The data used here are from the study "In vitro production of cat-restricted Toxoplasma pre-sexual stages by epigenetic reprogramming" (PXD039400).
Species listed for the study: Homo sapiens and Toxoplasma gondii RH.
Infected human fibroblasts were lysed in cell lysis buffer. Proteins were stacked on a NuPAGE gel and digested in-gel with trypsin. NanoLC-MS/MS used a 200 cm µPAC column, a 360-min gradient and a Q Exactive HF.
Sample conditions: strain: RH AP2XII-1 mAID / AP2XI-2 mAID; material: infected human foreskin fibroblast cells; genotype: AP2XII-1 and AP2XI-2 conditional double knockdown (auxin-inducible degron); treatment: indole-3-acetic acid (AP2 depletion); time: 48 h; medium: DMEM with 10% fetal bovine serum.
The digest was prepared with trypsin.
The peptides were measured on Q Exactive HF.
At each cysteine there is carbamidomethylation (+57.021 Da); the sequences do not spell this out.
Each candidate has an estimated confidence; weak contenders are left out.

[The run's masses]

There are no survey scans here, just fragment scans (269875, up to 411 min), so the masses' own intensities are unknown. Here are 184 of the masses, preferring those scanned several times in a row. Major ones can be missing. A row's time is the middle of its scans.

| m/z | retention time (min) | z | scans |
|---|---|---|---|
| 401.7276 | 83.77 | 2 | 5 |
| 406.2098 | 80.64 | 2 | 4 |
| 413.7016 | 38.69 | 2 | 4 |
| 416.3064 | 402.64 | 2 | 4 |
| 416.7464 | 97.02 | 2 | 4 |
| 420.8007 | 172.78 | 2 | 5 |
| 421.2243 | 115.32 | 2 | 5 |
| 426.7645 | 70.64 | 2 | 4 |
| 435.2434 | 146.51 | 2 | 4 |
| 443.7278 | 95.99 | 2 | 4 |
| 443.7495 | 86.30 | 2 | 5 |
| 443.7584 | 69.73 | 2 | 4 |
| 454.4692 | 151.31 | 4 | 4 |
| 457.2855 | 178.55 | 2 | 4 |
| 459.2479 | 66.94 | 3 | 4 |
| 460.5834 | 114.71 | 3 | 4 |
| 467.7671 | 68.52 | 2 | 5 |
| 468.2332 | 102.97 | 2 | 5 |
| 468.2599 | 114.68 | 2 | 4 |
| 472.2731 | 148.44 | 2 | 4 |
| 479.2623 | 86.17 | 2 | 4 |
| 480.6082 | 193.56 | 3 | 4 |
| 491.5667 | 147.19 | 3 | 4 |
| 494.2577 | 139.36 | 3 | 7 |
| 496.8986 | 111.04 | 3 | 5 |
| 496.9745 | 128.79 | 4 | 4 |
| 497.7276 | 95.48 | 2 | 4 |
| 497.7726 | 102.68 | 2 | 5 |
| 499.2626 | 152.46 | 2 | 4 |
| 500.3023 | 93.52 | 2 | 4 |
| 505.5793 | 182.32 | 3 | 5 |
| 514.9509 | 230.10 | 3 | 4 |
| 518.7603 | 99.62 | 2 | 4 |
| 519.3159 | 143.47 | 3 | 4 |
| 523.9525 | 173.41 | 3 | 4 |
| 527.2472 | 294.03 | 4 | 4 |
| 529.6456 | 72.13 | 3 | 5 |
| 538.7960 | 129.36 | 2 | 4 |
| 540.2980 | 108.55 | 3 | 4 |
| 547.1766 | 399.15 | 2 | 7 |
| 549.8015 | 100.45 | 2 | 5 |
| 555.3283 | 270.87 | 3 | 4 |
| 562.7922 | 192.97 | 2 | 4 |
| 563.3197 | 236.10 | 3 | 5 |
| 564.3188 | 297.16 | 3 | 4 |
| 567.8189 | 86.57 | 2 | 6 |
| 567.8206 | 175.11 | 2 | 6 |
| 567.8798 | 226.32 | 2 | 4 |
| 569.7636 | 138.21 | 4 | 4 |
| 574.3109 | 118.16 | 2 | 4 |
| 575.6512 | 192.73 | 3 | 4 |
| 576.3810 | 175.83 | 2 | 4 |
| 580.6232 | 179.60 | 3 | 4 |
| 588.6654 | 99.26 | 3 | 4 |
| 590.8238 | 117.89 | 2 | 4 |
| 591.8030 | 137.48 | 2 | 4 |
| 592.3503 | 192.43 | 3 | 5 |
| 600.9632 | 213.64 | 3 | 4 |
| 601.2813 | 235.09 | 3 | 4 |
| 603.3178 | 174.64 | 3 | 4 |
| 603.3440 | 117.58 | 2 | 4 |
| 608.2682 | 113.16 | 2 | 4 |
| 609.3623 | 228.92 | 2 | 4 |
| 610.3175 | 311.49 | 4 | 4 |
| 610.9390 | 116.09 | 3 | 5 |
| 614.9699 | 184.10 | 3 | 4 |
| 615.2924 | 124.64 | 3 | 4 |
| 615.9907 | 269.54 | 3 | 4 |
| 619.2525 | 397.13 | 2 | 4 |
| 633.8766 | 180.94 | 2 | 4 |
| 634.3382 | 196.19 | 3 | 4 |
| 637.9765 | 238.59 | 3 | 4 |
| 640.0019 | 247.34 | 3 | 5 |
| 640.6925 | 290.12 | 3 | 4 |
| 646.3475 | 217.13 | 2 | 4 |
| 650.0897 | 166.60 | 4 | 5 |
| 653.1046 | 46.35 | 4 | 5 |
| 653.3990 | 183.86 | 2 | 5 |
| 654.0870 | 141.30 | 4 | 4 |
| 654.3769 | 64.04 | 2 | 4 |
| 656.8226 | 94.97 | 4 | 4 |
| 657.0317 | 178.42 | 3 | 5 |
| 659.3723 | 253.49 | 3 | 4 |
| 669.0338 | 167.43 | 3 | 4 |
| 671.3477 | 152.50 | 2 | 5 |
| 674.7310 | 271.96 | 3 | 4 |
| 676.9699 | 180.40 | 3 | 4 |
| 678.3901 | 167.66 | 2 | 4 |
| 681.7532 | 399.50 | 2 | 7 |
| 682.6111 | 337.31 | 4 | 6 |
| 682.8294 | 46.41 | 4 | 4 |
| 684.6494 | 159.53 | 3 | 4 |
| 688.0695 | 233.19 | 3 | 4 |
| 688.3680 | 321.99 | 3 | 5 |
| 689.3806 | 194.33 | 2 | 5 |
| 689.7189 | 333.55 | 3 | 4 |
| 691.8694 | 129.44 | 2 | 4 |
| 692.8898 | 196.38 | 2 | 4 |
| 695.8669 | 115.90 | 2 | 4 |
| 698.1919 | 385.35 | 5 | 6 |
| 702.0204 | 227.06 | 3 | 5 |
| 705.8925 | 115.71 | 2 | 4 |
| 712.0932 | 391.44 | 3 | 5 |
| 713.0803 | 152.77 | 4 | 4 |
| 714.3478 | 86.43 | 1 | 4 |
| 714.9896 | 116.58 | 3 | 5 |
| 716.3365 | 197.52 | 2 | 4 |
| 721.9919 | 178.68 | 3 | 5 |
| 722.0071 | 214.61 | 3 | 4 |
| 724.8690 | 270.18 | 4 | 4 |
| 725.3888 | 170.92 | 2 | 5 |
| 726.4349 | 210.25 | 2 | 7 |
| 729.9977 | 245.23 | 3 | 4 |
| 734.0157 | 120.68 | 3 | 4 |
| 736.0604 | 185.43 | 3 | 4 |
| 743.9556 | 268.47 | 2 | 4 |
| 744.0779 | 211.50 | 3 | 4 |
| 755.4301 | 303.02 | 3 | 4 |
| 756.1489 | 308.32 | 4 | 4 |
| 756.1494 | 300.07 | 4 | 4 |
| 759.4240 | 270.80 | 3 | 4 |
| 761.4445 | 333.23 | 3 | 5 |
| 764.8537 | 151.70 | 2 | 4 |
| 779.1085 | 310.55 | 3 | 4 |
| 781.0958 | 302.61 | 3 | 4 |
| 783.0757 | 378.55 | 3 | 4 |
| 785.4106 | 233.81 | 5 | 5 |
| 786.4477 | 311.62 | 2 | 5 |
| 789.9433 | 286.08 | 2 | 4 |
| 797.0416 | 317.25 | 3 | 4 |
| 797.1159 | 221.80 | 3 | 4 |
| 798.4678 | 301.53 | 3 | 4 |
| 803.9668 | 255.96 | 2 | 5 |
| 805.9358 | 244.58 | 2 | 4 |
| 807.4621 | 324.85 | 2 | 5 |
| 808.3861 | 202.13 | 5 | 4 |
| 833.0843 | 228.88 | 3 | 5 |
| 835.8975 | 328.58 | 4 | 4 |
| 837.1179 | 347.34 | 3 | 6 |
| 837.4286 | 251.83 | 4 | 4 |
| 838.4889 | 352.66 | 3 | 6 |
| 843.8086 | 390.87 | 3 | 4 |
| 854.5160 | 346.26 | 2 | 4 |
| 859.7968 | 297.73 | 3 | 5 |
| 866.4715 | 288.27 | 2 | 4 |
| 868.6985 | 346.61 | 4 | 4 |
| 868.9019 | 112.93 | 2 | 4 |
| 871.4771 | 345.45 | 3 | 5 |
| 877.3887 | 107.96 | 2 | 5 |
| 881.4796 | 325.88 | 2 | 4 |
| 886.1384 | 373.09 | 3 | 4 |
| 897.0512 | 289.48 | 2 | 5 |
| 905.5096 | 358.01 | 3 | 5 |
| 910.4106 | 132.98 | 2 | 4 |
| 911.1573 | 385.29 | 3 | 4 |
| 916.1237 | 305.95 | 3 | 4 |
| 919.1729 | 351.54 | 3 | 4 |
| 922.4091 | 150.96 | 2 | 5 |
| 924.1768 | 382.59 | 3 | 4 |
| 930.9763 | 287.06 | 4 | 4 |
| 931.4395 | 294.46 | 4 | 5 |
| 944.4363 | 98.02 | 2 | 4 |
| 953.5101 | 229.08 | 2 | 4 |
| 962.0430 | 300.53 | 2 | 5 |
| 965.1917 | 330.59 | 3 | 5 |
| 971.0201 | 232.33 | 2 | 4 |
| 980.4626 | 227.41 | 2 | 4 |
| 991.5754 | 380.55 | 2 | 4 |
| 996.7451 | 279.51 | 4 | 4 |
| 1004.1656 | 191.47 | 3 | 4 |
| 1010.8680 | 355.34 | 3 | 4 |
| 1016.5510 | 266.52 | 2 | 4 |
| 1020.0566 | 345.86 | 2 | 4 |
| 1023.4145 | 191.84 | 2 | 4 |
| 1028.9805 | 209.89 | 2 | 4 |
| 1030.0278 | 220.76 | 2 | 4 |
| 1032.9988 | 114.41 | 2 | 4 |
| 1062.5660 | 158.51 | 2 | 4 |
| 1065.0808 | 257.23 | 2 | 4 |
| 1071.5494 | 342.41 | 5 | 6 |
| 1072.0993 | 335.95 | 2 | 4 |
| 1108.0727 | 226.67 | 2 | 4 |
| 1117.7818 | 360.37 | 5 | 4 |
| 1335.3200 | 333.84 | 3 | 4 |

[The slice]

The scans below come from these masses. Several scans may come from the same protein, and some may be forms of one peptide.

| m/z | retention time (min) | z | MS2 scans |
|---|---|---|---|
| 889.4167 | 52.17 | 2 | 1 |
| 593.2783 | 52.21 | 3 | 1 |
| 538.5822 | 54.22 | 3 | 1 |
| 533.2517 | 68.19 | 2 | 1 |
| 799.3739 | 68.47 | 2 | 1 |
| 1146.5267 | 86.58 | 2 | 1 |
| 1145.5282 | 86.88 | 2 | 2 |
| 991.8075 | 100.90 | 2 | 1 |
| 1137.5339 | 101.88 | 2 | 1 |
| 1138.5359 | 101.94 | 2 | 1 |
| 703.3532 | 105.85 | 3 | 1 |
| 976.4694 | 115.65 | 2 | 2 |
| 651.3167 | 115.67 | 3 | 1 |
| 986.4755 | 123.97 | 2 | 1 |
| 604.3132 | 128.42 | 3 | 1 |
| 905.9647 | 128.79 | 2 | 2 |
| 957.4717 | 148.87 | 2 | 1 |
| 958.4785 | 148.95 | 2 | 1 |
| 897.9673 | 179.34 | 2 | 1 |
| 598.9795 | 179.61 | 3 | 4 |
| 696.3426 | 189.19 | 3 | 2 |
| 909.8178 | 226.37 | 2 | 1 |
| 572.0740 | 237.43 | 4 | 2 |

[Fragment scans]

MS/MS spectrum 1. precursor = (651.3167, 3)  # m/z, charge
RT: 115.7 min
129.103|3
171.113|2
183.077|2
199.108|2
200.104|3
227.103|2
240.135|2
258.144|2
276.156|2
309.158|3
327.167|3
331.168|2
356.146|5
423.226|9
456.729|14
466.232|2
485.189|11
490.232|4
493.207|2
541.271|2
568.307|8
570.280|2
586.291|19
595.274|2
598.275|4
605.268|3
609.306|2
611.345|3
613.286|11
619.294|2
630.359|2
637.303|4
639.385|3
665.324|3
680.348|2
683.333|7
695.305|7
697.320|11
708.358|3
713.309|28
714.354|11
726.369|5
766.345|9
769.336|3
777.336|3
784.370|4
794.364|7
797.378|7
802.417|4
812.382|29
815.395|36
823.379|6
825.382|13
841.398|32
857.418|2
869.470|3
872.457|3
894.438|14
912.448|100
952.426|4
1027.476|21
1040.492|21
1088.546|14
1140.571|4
Labelled peaks: 129.103 = y1-18; 171.113 = int(PT-28); 183.077 = b2-17; 199.108 = int(PT); 200.104 = b2; 227.103 = int(PE); 258.144 = y2-18; 276.156 = y2; 309.158 = int(PTQ-18); 327.167 = int(PTQ); 356.146 = int(PEE); 423.226 = y3; 456.729 = y7^2; 485.189 = int(PEEE); 490.232 = int(PTQY); 586.291 = y4; 598.275 = int(PEEEL); 637.303 = int(PTQYF); 665.324 = b6-18; 683.333 = b6; 697.320 = y5-17; 714.354 = y5; 766.345 = int(PTQYFE); 794.364 = b7-18; 797.378 = y6-18; 812.382 = b7; 815.395 = y6; 894.438 = y7-18; 912.448 = y7; 1027.476 = y8; 1040.492 = b9; 1140.571 = y9
Peptide: AQKPEEELDPTQYFEK (confidence 99%)

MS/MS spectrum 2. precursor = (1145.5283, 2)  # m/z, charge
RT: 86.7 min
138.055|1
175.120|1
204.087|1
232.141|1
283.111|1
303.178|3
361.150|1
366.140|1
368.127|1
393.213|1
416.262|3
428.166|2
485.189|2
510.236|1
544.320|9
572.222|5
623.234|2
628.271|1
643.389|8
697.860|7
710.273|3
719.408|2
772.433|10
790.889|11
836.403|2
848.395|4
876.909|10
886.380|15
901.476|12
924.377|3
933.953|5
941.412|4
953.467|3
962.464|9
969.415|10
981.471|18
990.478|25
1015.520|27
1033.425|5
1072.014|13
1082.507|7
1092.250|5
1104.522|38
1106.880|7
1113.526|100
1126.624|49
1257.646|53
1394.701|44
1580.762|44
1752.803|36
Labelled peaks: 175.120 = y1; 232.141 = y2; 283.111 = a2; 303.178 = y3; 361.150 = b4-64; 368.127 = b3; 416.262 = y4; 544.320 = y5; 643.389 = y6; 697.860 = y12^2; 772.433 = y7; 790.889 = y14^2; 848.395 = y15^2; 876.909 = y16^2; 901.476 = y8; 981.471 = y19-18^2; 990.478 = y19^2; 1015.520 = y9; 1072.014 = y20^2; 1113.526 = parent-64^2; 1257.646 = y11; 1394.701 = y12; 1580.762 = y14; 1752.803 = y16
Peptide: M[Oxidation]YGGLGDGEHLENEEVQIAGR (confidence 99%)

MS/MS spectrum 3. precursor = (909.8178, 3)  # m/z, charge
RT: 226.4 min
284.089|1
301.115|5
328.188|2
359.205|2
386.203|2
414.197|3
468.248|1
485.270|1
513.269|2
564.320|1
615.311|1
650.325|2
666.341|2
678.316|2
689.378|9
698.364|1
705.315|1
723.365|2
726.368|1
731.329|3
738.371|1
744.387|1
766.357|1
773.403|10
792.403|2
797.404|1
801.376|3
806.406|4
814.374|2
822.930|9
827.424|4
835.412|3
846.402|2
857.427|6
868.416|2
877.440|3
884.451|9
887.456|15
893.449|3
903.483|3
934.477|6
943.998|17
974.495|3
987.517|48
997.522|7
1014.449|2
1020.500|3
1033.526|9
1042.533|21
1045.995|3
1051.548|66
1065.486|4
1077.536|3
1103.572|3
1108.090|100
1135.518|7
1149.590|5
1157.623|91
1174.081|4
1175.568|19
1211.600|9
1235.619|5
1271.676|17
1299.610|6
Labelled peaks: 284.089 = b3-17; 301.115 = b3; 328.188 = int(DIV); 386.203 = a4; 414.197 = b4; 485.270 = a5; 513.269 = b5; 666.341 = y12^2; 773.403 = y14^2; 801.376 = y8-17; 822.930 = y15^2; 887.456 = y16^2; 943.998 = y17^2; 987.517 = y18^2; 1042.533 = y19-18^2; 1051.548 = y19^2; 1103.572 = b20-17^2; 1108.090 = y20^2; 1157.623 = y21^2; 1175.568 = y11; 1271.676 = y23^2
Peptide: GQDIVIQSLEVTIRPPYEPSSVSGR (confidence 99%)

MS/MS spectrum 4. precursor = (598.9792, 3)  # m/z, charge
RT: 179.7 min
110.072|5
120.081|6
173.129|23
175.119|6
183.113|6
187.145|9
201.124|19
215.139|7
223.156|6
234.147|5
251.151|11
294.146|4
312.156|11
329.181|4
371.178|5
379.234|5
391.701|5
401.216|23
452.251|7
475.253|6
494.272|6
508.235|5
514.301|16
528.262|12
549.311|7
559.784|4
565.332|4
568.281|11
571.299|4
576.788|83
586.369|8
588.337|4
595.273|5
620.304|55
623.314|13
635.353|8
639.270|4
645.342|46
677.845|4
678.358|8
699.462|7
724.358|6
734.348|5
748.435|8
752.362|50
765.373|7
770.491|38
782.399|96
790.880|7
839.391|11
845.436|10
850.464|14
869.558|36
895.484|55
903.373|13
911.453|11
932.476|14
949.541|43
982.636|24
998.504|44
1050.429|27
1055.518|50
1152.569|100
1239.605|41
Labelled peaks: 110.072 = immonium H; 175.119 = y1; 187.145 = int(TL-28); 201.124 = a2; 215.139 = int(TL); 223.156 = int(LH-28); 251.151 = int(LH); 312.156 = b3-18; 371.178 = int(PCL); 391.701 = y6^2; 401.216 = y3; 508.235 = int(PCLH); 514.301 = y4; 528.262 = y8^2; 576.788 = y9^2; 620.304 = y10^2; 645.342 = y5; 752.362 = int(PCLHML); 765.373 = y6-17; 782.399 = y6; 895.484 = y7; 1055.518 = y8; 1152.569 = y9; 1239.605 = y10
Peptide: EVTLLSPCLHMLPER (confidence 99%)

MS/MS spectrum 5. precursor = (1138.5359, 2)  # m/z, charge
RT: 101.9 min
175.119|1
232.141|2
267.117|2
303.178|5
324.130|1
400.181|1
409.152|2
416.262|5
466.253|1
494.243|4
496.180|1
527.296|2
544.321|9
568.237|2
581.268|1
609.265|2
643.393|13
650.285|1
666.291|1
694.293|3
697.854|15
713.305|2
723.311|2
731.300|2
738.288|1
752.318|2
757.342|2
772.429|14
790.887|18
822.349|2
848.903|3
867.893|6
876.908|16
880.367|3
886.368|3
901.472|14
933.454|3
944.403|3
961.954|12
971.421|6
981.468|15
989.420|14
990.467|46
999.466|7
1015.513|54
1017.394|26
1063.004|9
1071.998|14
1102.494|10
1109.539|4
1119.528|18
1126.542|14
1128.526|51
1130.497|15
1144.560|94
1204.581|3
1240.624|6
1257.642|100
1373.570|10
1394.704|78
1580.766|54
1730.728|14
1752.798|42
Labelled peaks: 175.119 = y1; 232.141 = y2; 267.117 = a2; 303.178 = y3; 324.130 = int(GEH); 409.152 = b4; 416.262 = y4; 527.296 = y5-17; 544.321 = y5; 643.393 = y6; 666.291 = a7; 694.293 = b7; 697.854 = y12^2; 772.429 = y7; 790.887 = y14^2; 867.893 = y16-18^2; 876.908 = y16^2; 880.367 = b9; 901.472 = y8; 933.454 = y17^2; 961.954 = y18^2; 981.468 = y19-18^2; 989.420 = a10; 990.467 = y19^2; 1015.513 = y9; 1017.394 = b10; 1063.004 = y20-18^2; 1071.998 = y20^2; 1102.494 = a11; 1126.542 = y10-18; 1128.526 = parent-18^2; 1130.497 = b11; 1144.560 = y10; 1240.624 = y11-17; 1257.642 = y11; 1373.570 = b13; 1394.704 = y12; 1580.766 = y14; 1730.728 = b16; 1752.798 = y16
Peptide: MYGGLGDGEHLENEEVQIAGR isolated at M+2 (confidence 99%)

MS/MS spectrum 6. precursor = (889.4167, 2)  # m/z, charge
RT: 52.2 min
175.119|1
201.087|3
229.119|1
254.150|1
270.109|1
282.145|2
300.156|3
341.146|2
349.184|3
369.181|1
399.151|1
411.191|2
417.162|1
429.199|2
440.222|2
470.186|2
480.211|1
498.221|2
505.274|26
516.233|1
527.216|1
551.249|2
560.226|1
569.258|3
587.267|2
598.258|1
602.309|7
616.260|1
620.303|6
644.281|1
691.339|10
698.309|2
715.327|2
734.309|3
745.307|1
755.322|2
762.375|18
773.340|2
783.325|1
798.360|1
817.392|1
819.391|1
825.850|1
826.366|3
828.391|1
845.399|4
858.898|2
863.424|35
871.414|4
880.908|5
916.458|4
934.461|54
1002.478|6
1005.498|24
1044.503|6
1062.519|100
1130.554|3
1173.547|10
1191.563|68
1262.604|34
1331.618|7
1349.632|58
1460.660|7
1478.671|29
Labelled peaks: 175.119 = y1; 201.087 = b2; 229.119 = int(VE); 282.145 = b3-18; 300.156 = b3; 349.184 = y3; 411.191 = b4-18; 417.162 = int(ESAE); 429.199 = b4; 498.221 = b5-18; 505.274 = y5; 516.233 = b5; 569.258 = b6-18; 587.267 = b6; 620.303 = y6; 691.339 = y7; 755.322 = b8-18; 762.375 = y8; 773.340 = b8; 826.366 = b9-18; 863.424 = y9; 880.908 = parent-17^2; 916.458 = y10-18; 934.461 = y10; 1005.498 = y11; 1044.503 = y12-18; 1062.519 = y12; 1173.547 = y13-18; 1191.563 = y13; 1262.604 = y14; 1331.618 = y15-18; 1349.632 = y15; 1460.660 = y16-18; 1478.671 = y16
Peptide: EAVESAEGAATAADGVSSR (confidence 99%)

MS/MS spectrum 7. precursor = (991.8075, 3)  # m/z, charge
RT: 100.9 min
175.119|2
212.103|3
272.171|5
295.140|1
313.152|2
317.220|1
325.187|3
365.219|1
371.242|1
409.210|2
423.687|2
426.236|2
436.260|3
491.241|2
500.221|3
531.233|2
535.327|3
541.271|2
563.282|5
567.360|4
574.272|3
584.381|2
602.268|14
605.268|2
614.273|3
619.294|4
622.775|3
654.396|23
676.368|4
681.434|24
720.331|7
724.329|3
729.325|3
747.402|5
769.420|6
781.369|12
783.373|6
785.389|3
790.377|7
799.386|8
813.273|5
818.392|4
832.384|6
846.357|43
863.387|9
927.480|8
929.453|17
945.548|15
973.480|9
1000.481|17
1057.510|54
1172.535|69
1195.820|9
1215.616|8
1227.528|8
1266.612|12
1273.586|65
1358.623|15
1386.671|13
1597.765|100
Labelled peaks: 175.119 = y1; 212.103 = int(PN); 272.171 = y2; 313.152 = int(PGGT); 325.187 = int(LPN); 371.242 = y3; 423.687 = b8-17^2; 426.236 = int(PNLT); 491.241 = b4; 500.221 = b10-18^2; 531.233 = b5-17; 567.360 = y5; 602.268 = b6-17; 619.294 = b6; 622.775 = b13-18^2; 654.396 = y6; 769.420 = y7; 790.377 = y15-18^2; 799.386 = y15^2; 846.357 = b8-17; 863.387 = b8; 929.453 = y8; 1000.481 = y9; 1057.510 = y10; 1172.535 = y11; 1273.586 = y12; 1358.623 = b14-17; 1386.671 = y13; 1597.765 = y15
Peptide: QPQHGAPM[Oxidation]PGGTSLPNLTN[Deamidated]GACDSPVVPR isolated at M+1 (confidence 90%)

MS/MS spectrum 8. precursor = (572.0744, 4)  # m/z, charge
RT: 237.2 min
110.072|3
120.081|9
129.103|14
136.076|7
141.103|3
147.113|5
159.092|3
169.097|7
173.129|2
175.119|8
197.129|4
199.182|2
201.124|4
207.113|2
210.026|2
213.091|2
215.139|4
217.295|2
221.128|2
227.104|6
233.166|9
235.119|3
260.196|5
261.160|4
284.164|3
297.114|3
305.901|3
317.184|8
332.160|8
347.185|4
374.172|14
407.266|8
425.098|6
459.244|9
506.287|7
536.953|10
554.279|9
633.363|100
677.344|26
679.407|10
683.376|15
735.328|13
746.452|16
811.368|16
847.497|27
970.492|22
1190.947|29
Labelled peaks: 110.072 = immonium H; 120.081 = immonium F; 129.103 = a2; 136.076 = immonium Y; 141.103 = int(PA-28); 147.113 = y1; 169.097 = int(PA); 173.129 = int(VT-28); 197.129 = int(VP); 201.124 = int(VT); 215.139 = int(TL); 227.104 = int(PE); 233.166 = int(FI-28); 235.119 = int(PH); 260.196 = y2; 261.160 = int(FI); 317.184 = y5^2; 332.160 = int(PAY); 374.172 = int(PEF); 407.266 = y3; 633.363 = y5; 746.452 = y6; 847.497 = y7
Peptide: GVPAYPHKFQVTLTIPEFIK (confidence 90%)

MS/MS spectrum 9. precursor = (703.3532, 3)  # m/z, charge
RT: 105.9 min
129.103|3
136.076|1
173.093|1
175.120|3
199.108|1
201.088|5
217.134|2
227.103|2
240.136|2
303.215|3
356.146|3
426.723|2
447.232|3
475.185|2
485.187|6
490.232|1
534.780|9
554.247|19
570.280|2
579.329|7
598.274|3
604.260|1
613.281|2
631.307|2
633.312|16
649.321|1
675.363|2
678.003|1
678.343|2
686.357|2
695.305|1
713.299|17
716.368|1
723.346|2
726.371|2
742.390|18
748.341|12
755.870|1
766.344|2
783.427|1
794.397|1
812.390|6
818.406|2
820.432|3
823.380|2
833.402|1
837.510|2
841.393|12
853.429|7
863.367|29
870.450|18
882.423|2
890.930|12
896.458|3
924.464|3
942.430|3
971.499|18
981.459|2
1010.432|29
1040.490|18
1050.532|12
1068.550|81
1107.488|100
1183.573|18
Against scan 1, this peptide measures about 156.11 Da heavier. Shared peaks include that scan's b7 and b9. Moved by the same mass: scan 1's y3 to 579.329 (y4 here), y4 to 742.390 (y5 here), y5 to 870.450 (y6 here), y6 to 971.499 (y7 here), y7 to 1068.550 (y8 here).
Labelled peaks: 136.076 = immonium Y; 175.120 = y1; 199.108 = int(PT); 227.103 = int(PE); 303.215 = y2; 356.146 = int(PEE); 426.723 = y6-18^2; 485.187 = int(PEEE); 490.232 = int(PTQY); 534.780 = y8^2; 579.329 = y4; 598.274 = int(PEEEL); 713.299 = int(PEEELD); 742.390 = y5; 766.344 = int(PTQYFE); 812.390 = b7; 833.402 = y13-18^2; 853.429 = y6-17; 870.450 = y6; 882.423 = y14-17^2; 890.930 = y14^2; 971.499 = y7; 1040.490 = b9; 1050.532 = y8-18; 1068.550 = y8; 1183.573 = y9
Peptide: AQKPEEELDPTQYFEKR (confidence 99%)
Probable co-eluting peptide: AEVPFDDWGQSR (2+), giving 201.088 = b2; 447.232 = y4; 633.312 = y5; 748.341 = y6; 863.367 = y7; 1010.432 = y8; 1107.488 = y9

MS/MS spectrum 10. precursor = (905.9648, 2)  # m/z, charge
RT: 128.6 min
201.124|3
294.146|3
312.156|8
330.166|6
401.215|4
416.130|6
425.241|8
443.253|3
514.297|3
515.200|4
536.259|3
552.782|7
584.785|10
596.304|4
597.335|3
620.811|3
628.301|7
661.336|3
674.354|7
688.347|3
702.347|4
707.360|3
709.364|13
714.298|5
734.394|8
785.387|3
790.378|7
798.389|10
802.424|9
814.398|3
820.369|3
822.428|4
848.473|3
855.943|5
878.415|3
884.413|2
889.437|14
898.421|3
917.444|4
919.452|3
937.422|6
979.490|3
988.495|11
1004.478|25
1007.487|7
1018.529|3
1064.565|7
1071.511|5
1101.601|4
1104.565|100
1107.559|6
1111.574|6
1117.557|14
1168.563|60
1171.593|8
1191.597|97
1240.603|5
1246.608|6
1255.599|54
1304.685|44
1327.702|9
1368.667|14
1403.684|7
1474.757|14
Compared with scan 4, the neutral mass is about 16.00 Da heavier. Recurring here: that scan's y3 and y4. Moved by the same mass, divided by the ion's charge: scan 4's y5 to 661.336, y6 to 798.389, y8 to 1071.511, y8^2 to 536.259, y9 to 1168.563.
Labelled peaks: 201.124 = a2; 312.156 = b3-18; 330.166 = b3; 401.215 = y3; 425.241 = b4-18; 443.253 = b4; 514.297 = y4; 536.259 = y8^2; 552.782 = y9-64^2; 584.785 = y9^2; 596.304 = y10-64^2; 597.335 = y5-64; 628.301 = y10^2; 661.336 = y5; 734.394 = y6-64; 798.389 = y6; 1071.511 = y8; 1104.565 = y9-64; 1168.563 = y9; 1191.597 = y10-64; 1255.599 = y10; 1304.685 = y11-64
Peptide: EVTLLSPCLHM[Oxidation]LPER (confidence 99%)
Probable co-eluting peptide: EEIHKDLLVTGAYEISDQSGGAGGLR (3+), giving 917.444 = y10; 1004.478 = y11; 1117.557 = y12; 1246.608 = y13

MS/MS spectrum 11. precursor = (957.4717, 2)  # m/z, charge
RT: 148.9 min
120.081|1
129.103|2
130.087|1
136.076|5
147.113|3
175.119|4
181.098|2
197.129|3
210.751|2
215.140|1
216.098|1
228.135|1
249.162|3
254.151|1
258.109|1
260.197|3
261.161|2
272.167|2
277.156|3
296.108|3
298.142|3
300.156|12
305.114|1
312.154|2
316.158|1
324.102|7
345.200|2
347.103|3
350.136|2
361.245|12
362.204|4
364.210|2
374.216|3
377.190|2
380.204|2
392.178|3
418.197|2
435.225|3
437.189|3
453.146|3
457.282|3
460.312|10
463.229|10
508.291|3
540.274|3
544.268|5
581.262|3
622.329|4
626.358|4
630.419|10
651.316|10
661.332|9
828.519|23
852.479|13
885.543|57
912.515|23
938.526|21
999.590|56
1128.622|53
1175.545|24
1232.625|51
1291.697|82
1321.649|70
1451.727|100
Labelled peaks: 129.103 = y1-18; 130.087 = y1-17; 136.076 = immonium Y; 147.113 = y1; 197.129 = int(TL-18); 215.140 = int(TL); 249.162 = int(LY-28); 260.197 = y2; 277.156 = int(LY); 296.108 = int(YC-28); 300.156 = b3; 324.102 = int(YC); 361.245 = y3; 437.189 = int(LYC); 453.146 = int(CYE); 460.312 = y4; 630.419 = y6; 828.519 = y8; 885.543 = y9; 999.590 = y10; 1128.622 = y11; 1291.697 = y12; 1451.727 = y13
Peptide: GELYCYENGPTGLVTLK (confidence 99%)

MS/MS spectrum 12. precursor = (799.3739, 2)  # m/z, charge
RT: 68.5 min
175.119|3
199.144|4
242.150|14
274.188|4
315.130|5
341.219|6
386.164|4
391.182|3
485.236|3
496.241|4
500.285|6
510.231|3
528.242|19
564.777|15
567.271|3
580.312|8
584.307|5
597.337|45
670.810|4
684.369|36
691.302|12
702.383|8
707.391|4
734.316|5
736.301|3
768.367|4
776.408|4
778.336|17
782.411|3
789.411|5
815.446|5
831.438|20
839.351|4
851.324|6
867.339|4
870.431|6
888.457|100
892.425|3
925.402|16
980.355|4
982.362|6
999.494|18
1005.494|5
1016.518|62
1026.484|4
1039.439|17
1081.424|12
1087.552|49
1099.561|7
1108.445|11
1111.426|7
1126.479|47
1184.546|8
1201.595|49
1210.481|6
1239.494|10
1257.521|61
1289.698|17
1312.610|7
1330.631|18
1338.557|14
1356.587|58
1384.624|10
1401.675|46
Labelled peaks: 242.150 = b2; 341.219 = b3; 391.182 = y3; 510.231 = y4-18; 528.242 = y4; 691.302 = y5; 734.316 = y12-17^2; 778.336 = y6; 925.402 = y7; 1039.439 = y8; 1126.479 = y9; 1257.521 = y10; 1356.587 = y11
Peptide: IQVMSNFSYHDEK (confidence 99%)

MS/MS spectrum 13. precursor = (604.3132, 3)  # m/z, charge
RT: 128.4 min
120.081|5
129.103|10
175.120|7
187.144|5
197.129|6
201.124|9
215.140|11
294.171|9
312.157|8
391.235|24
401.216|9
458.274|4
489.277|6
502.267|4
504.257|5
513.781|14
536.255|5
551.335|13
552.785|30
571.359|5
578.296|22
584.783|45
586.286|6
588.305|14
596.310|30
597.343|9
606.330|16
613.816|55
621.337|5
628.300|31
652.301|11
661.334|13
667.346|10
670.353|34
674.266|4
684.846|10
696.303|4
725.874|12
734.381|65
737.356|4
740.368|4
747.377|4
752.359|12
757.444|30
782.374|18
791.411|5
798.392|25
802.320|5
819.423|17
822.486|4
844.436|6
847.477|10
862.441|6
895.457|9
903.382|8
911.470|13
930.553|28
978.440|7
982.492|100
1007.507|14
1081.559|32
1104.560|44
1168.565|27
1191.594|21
Same neutral mass as scan 10, at another charge and at about the same time. The peaks in common include scan 10's y3, y5, y6, y8^2, y9, y9^2 and y10^2.
Labelled peaks: 175.120 = y1; 201.124 = a2; 312.157 = b3-18; 401.216 = y3; 504.257 = y8-64^2; 536.255 = y8^2; 552.785 = y9-64^2; 584.783 = y9^2; 628.300 = y10^2; 661.334 = y5; 684.846 = y11^2; 798.392 = y6; 847.477 = y7-64; 911.470 = y7; 1007.507 = y8-64; 1104.560 = y9-64; 1168.565 = y9; 1191.594 = y10-64
Peptide: EVTLLSPCLHM[Oxidation]LPER (confidence 99%)

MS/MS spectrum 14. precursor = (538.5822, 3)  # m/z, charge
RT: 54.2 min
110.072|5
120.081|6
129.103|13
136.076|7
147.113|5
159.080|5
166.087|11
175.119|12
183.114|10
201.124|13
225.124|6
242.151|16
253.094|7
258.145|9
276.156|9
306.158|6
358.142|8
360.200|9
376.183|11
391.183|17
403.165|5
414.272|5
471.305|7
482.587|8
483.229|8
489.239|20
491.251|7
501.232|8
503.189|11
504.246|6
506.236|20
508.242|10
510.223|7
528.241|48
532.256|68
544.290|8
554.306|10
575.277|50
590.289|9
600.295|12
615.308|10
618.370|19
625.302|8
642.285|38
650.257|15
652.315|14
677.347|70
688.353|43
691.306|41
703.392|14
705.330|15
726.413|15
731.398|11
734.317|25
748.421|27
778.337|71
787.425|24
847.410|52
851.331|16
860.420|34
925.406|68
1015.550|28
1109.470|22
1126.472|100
Compared with scan 12, the neutral mass is about 15.99 Da heavier. Shared peaks include that scan's b2, y3, y4, y5, y6, y7 and y9.
Labelled peaks: 110.072 = immonium H; 120.081 = immonium F; 129.103 = y1-18; 136.076 = immonium Y; 147.113 = y1; 225.124 = b2-17; 242.151 = b2; 258.145 = y2-18; 276.156 = y2; 391.183 = y3; 503.189 = int(SYHD); 528.241 = y4; 691.306 = y5; 734.317 = b12^2; 778.337 = y6; 925.406 = y7; 1109.470 = y9-17; 1126.472 = y9
Peptide: IQVM[Oxidation]SNFSYHDEK (confidence 99%)

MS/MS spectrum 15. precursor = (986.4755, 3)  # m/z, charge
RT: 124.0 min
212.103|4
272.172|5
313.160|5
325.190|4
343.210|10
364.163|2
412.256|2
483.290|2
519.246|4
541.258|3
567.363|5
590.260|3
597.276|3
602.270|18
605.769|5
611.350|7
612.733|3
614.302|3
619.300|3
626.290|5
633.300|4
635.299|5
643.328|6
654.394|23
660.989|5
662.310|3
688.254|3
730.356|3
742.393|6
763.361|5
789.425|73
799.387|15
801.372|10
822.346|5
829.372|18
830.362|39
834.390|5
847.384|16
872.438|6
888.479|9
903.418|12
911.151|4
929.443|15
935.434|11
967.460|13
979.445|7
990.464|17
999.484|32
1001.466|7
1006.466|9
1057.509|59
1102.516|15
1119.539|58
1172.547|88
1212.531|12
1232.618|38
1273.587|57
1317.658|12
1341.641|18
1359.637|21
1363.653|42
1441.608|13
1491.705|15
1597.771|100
Labelled peaks: 212.103 = int(PN); 272.172 = y2; 325.190 = int(LPN); 567.363 = y5; 602.270 = b6-17; 619.300 = b6; 654.394 = y6; 799.387 = y15^2; 829.372 = b8-18; 830.362 = b8-17; 847.384 = b8; 929.443 = y8; 1001.466 = b10; 1057.509 = y10; 1172.547 = y11; 1273.587 = y12; 1341.641 = b14-18; 1359.637 = b14; 1597.771 = y15
Peptide: QPQHGAPMPGGTSLPNLTN[Deamidated]GACDSPVVPR isolated at M+1 (confidence 90%)

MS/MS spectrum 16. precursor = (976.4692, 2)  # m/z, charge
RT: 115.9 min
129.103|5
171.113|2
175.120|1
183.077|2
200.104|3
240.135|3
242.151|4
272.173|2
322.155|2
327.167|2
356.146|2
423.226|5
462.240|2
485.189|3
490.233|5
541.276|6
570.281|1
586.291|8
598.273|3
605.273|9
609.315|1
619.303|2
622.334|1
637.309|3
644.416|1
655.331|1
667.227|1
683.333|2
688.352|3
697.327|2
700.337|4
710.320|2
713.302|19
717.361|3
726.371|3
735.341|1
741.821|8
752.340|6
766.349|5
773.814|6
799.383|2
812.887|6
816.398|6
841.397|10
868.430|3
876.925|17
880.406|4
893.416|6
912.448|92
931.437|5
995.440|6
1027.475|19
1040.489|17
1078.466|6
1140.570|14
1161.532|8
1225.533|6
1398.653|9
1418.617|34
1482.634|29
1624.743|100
Same neutral mass as scan 1, at another charge and at about the same time. The peaks in common include that scan's b2, b6, b9, y3, y4, y7, y8 and y9.
Labelled peaks: 129.103 = y1-18; 183.077 = b2-17; 200.104 = b2; 327.167 = int(PTQ); 356.146 = int(PEE); 423.226 = y3; 485.189 = int(PEEE); 490.233 = int(PTQY); 586.291 = y4; 598.273 = int(PEEEL); 683.333 = b6; 697.327 = y5-17; 713.302 = int(PEEELD); 766.349 = int(PTQYFE); 812.887 = y13^2; 876.925 = y14^2; 912.448 = y7; 1027.475 = y8; 1040.489 = b9; 1140.570 = y9; 1398.653 = y11; 1624.743 = y13
Peptide: AQKPEEELDPTQYFEK (confidence 99%)
Probable co-eluting peptide: AVAYPCFM[Oxidation]DQFPADM[Oxidation]R (2+), giving 171.113 = b2; 175.120 = y1; 242.151 = b3; 322.155 = y2; 605.273 = y5; 752.340 = y6; 880.406 = y7

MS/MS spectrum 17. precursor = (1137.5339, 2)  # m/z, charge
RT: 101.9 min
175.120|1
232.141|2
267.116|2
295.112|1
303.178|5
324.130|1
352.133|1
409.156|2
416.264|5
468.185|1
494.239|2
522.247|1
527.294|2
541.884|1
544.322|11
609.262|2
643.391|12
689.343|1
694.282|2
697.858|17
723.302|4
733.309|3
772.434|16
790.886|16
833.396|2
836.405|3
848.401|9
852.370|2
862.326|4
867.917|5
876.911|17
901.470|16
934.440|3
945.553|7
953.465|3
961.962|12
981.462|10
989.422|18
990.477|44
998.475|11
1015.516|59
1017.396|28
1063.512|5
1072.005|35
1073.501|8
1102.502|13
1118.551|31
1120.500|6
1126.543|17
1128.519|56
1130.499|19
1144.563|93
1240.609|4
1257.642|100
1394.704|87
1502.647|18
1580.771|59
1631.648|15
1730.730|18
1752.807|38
Compared with scan 2, the neutral mass is about 15.99 Da lighter. Recurring here: that scan's y12^2, y14, y14^2, y15^2, y16, y16^2, y19^2 and y20^2. Shifted by that mass: scan 2's b3 to 352.133.
Labelled peaks: 175.120 = y1; 232.141 = y2; 267.116 = a2; 295.112 = b2; 303.178 = y3; 324.130 = int(GEH); 352.133 = b3; 409.156 = b4; 416.264 = y4; 494.239 = int(HLEN); 522.247 = b5; 527.294 = y5-17; 544.322 = y5; 643.391 = y6; 689.343 = y12-17^2; 694.282 = b7; 697.858 = y12^2; 733.309 = b8-18; 772.434 = y7; 790.886 = y14^2; 848.401 = y15^2; 867.917 = y16-18^2; 876.911 = y16^2; 901.470 = y8; 953.465 = y18-17^2; 961.962 = y18^2; 981.462 = y19-18^2; 990.477 = y19^2; 1015.516 = y9; 1072.005 = y20^2; 1102.502 = a11; 1126.543 = y10-18; 1128.519 = parent-18^2; 1130.499 = b11; 1144.563 = y10; 1240.609 = y11-17; 1257.642 = y11; 1394.704 = y12; 1580.771 = y14; 1631.648 = b15; 1730.730 = b16; 1752.807 = y16
Peptide: MYGGLGDGEHLENEEVQIAGR (confidence 99%)

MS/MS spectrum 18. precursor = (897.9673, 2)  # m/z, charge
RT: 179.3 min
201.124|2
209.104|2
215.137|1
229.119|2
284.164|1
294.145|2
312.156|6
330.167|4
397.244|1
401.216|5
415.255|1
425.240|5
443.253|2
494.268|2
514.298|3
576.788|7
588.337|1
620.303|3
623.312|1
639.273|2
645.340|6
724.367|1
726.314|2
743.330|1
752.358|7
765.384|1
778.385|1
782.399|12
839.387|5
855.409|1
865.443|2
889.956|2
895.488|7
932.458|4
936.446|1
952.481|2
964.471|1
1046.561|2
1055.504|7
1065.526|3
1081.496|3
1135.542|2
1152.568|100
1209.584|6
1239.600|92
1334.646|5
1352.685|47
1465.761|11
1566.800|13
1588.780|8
The same neutral mass as scan 4, at another charge and at about the same time. The peaks in common include scan 4's y4, y5, y6, y7, y9, y9^2, y10 and y10^2.
Labelled peaks: 201.124 = a2; 229.119 = b2; 312.156 = b3-18; 330.167 = b3; 401.216 = y3; 415.255 = a4; 425.240 = b4-18; 443.253 = b4; 514.298 = y4; 576.788 = y9^2; 620.303 = y10^2; 639.273 = int(PCLHM); 645.340 = y5; 752.358 = int(PCLHML); 782.399 = y6; 895.488 = y7; 1135.542 = y9-17; 1152.568 = y9; 1239.600 = y10; 1352.685 = y11; 1465.761 = y12
Peptide: EVTLLSPCLHMLPER (confidence 99%)

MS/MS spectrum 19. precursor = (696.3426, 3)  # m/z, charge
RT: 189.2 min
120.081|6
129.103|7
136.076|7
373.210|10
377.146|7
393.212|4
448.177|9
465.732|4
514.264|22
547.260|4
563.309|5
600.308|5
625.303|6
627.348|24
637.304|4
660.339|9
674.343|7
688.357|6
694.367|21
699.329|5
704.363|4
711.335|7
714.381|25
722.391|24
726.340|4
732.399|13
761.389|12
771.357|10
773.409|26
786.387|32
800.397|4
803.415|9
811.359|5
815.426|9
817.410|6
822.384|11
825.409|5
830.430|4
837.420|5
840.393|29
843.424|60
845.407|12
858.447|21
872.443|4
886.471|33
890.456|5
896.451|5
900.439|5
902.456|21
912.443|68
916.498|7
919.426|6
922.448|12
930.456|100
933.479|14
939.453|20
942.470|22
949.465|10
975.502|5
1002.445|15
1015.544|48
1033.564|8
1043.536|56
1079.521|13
Labelled peaks: -
Peptide: no peptide assigned

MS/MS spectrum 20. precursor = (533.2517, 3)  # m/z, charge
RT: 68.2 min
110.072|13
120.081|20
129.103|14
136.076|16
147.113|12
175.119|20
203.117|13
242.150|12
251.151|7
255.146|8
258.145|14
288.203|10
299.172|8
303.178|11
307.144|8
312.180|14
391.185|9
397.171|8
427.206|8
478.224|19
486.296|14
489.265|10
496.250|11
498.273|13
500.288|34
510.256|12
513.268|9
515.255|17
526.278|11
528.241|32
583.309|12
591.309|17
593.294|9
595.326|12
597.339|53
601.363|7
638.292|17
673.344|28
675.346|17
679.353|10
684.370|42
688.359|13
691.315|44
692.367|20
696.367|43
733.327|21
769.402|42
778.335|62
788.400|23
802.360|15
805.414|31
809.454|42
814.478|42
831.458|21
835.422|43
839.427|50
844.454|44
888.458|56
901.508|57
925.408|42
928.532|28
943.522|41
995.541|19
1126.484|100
The same neutral mass as scan 12, at another charge and at about the same time. Shared peaks include that scan's b2, y3, y4, y5, y6, y7 and y9.
Labelled peaks: 110.072 = immonium H; 120.081 = immonium F; 129.103 = y1-18; 136.076 = immonium Y; 147.113 = y1; 242.150 = b2; 258.145 = y2-18; 391.185 = y3; 528.241 = y4; 673.344 = b6; 691.315 = y5; 778.335 = y6; 925.408 = y7; 1126.484 = y9
Peptide: IQVMSNFSYHDEK (confidence 99%)
Probable co-eluting peptide: TGVLTVASYR (2+), giving 175.119 = y1; 496.250 = y4; 595.326 = y5; 696.367 = y6; 809.454 = y7

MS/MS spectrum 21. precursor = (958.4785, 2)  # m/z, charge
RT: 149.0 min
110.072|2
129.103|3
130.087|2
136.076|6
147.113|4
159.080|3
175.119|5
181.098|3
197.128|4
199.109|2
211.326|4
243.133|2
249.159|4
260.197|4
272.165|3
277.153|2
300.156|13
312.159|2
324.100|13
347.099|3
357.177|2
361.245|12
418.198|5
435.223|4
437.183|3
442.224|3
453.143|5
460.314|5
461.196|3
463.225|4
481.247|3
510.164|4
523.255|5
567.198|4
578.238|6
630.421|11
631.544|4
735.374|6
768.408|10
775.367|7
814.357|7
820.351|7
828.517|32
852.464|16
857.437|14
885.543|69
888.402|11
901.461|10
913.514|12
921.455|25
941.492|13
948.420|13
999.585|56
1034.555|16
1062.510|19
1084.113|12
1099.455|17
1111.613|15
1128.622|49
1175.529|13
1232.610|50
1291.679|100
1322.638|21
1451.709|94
Labelled peaks: 129.103 = y1-18; 130.087 = y1-17; 136.076 = immonium Y; 147.113 = y1; 181.098 = int(PT-18); 199.109 = int(PT); 243.133 = int(EL); 249.159 = int(LY-28); 260.197 = y2; 272.165 = a3; 277.153 = int(LY); 300.156 = b3; 324.100 = int(YC); 361.245 = y3; 435.223 = a4; 437.183 = int(LYC); 453.143 = int(CYE); 460.314 = y4; 463.225 = b4; 630.421 = y6; 828.517 = y8; 885.543 = y9; 999.585 = y10; 1111.613 = y11-17; 1128.622 = y11; 1291.679 = y12; 1451.709 = y13
Peptide: GELYCYENGPTGLVTLK isolated at M+2 (confidence 99%)

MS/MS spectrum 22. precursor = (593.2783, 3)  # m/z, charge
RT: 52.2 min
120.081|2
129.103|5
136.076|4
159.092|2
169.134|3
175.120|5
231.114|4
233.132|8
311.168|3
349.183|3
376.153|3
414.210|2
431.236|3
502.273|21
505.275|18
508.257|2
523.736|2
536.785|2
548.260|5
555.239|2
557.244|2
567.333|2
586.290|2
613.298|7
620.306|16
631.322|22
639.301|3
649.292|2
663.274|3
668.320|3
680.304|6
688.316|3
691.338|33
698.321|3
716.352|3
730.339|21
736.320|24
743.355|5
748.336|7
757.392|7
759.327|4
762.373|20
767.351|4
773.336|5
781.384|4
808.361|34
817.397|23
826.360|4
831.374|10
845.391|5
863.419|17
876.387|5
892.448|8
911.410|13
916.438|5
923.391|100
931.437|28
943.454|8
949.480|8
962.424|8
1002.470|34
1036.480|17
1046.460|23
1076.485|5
Same neutral mass as scan 6, in a different charge state and at about the same time. Shared peaks include that scan's b8, y1, y3, y5, y6, y7, y8 and y9.
Labelled peaks: 175.120 = y1; 349.183 = y3; 505.275 = y5; 620.306 = y6; 691.338 = y7; 762.373 = y8; 773.336 = b8; 826.360 = b9-18; 863.419 = y9; 916.438 = y10-18
Peptide: EAVESAEGAATAADGVSSR (confidence 90%)

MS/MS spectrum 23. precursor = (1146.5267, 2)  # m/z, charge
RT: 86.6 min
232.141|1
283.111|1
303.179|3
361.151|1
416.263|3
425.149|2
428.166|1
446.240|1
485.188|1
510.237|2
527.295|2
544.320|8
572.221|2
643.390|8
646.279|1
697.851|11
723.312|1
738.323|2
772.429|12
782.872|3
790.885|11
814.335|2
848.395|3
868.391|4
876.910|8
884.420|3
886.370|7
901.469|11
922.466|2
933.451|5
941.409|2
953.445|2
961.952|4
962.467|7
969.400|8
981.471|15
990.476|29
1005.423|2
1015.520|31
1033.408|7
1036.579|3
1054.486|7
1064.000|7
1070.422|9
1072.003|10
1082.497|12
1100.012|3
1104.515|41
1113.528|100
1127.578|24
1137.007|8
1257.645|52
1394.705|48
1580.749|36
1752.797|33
Labelled peaks: 232.141 = y2; 283.111 = a2; 303.179 = y3; 361.151 = b4-64; 416.263 = y4; 425.149 = b4; 527.295 = y5-17; 544.320 = y5; 643.390 = y6; 646.279 = b7-64; 697.851 = y12^2; 772.429 = y7; 790.885 = y14^2; 848.395 = y15^2; 868.391 = y16-17^2; 876.910 = y16^2; 901.469 = y8; 933.451 = y17^2; 953.445 = y18-17^2; 961.952 = y18^2; 969.400 = b10-64; 981.471 = y19-18^2; 990.476 = y19^2; 1015.520 = y9; 1033.408 = b10; 1072.003 = y20^2; 1113.528 = parent-64^2; 1137.007 = parent-17^2; 1257.645 = y11; 1394.705 = y12; 1580.749 = y14; 1752.797 = y16
Peptide: M[Oxidation]YGGLGDGEHLENEEVQIAGR isolated at M+2 (confidence 99%)

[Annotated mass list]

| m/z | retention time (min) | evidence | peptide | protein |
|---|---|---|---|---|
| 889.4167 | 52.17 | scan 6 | EAVESAEGAATAADGVSSR | Protein LSM12 homolog (A0A125YLI4) |
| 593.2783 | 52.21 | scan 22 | EAVESAEGAATAADGVSSR | Protein LSM12 homolog (A0A125YLI4) |
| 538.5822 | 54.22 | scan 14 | IQVM[Oxidation]SNFSYHDEK | Lysine--tRNA ligase (B9Q018) |
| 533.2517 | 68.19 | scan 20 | IQVMSNFSYHDEK | Lysine--tRNA ligase (B9Q018) |
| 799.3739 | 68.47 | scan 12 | IQVMSNFSYHDEK | Lysine--tRNA ligase (B9Q018) |
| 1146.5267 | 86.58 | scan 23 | M[Oxidation]YGGLGDGEHLENEEVQIAGR isolated at M+2 | Lysine--tRNA ligase (B9Q018) |
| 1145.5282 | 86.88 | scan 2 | M[Oxidation]YGGLGDGEHLENEEVQIAGR | Lysine--tRNA ligase (B9Q018) |
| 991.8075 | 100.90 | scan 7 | QPQHGAPM[Oxidation]PGGTSLPNLTN[Deamidated]GACDSPVVPR isolated at M+1 | Protein LSM12 homolog (A0A125YLI4) |
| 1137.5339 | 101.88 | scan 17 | MYGGLGDGEHLENEEVQIAGR | Lysine--tRNA ligase (B9Q018) |
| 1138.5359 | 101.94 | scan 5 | MYGGLGDGEHLENEEVQIAGR isolated at M+2 | Lysine--tRNA ligase (B9Q018) |
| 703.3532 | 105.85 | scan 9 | AQKPEEELDPTQYFEKR | Lysine--tRNA ligase (B9Q018) |
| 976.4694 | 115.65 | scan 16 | AQKPEEELDPTQYFEK | Lysine--tRNA ligase (B9Q018) |
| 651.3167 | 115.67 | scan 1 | AQKPEEELDPTQYFEK | Lysine--tRNA ligase (B9Q018) |
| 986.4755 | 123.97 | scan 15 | QPQHGAPMPGGTSLPNLTN[Deamidated]GACDSPVVPR isolated at M+1 | Protein LSM12 homolog (A0A125YLI4) |
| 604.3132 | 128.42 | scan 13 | EVTLLSPCLHM[Oxidation]LPER | Lysine--tRNA ligase (B9Q018) |
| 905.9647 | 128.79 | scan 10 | EVTLLSPCLHM[Oxidation]LPER | Lysine--tRNA ligase (B9Q018) |
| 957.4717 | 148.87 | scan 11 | GELYCYENGPTGLVTLK | Protein LSM12 homolog (A0A125YLI4) |
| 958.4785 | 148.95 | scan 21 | GELYCYENGPTGLVTLK isolated at M+2 | Protein LSM12 homolog (A0A125YLI4) |
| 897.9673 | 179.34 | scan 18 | EVTLLSPCLHMLPER | Lysine--tRNA ligase (B9Q018) |
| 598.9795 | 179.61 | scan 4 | EVTLLSPCLHMLPER | Lysine--tRNA ligase (B9Q018) |
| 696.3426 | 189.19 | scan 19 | not assigned | - |
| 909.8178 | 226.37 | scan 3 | GQDIVIQSLEVTIRPPYEPSSVSGR | Protein LSM12 homolog (A0A125YLI4) |
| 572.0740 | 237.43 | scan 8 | GVPAYPHKFQVTLTIPEFIK | Lysine--tRNA ligase (B9Q018) |

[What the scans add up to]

- Scans 1, 2, 4, 5, 8, 9, 10, 12, 13, 14, 16, 17, 18, 20 and 23: 6 peptides of Lysine--tRNA ligase (BN1205_043580, B9Q018, Toxoplasma gondii). These scans cover residues 123-139, 150-190, 213-225 and 262-276 of its 658 residues.
- Scans 3, 6, 7, 11, 15, 21 and 22: 4 peptides of Protein LSM12 homolog (BN1205_022920, A0A125YLI4, Toxoplasma gondii). These scans cover residues 45-61, 150-174 and 200-247 of its 249 residues.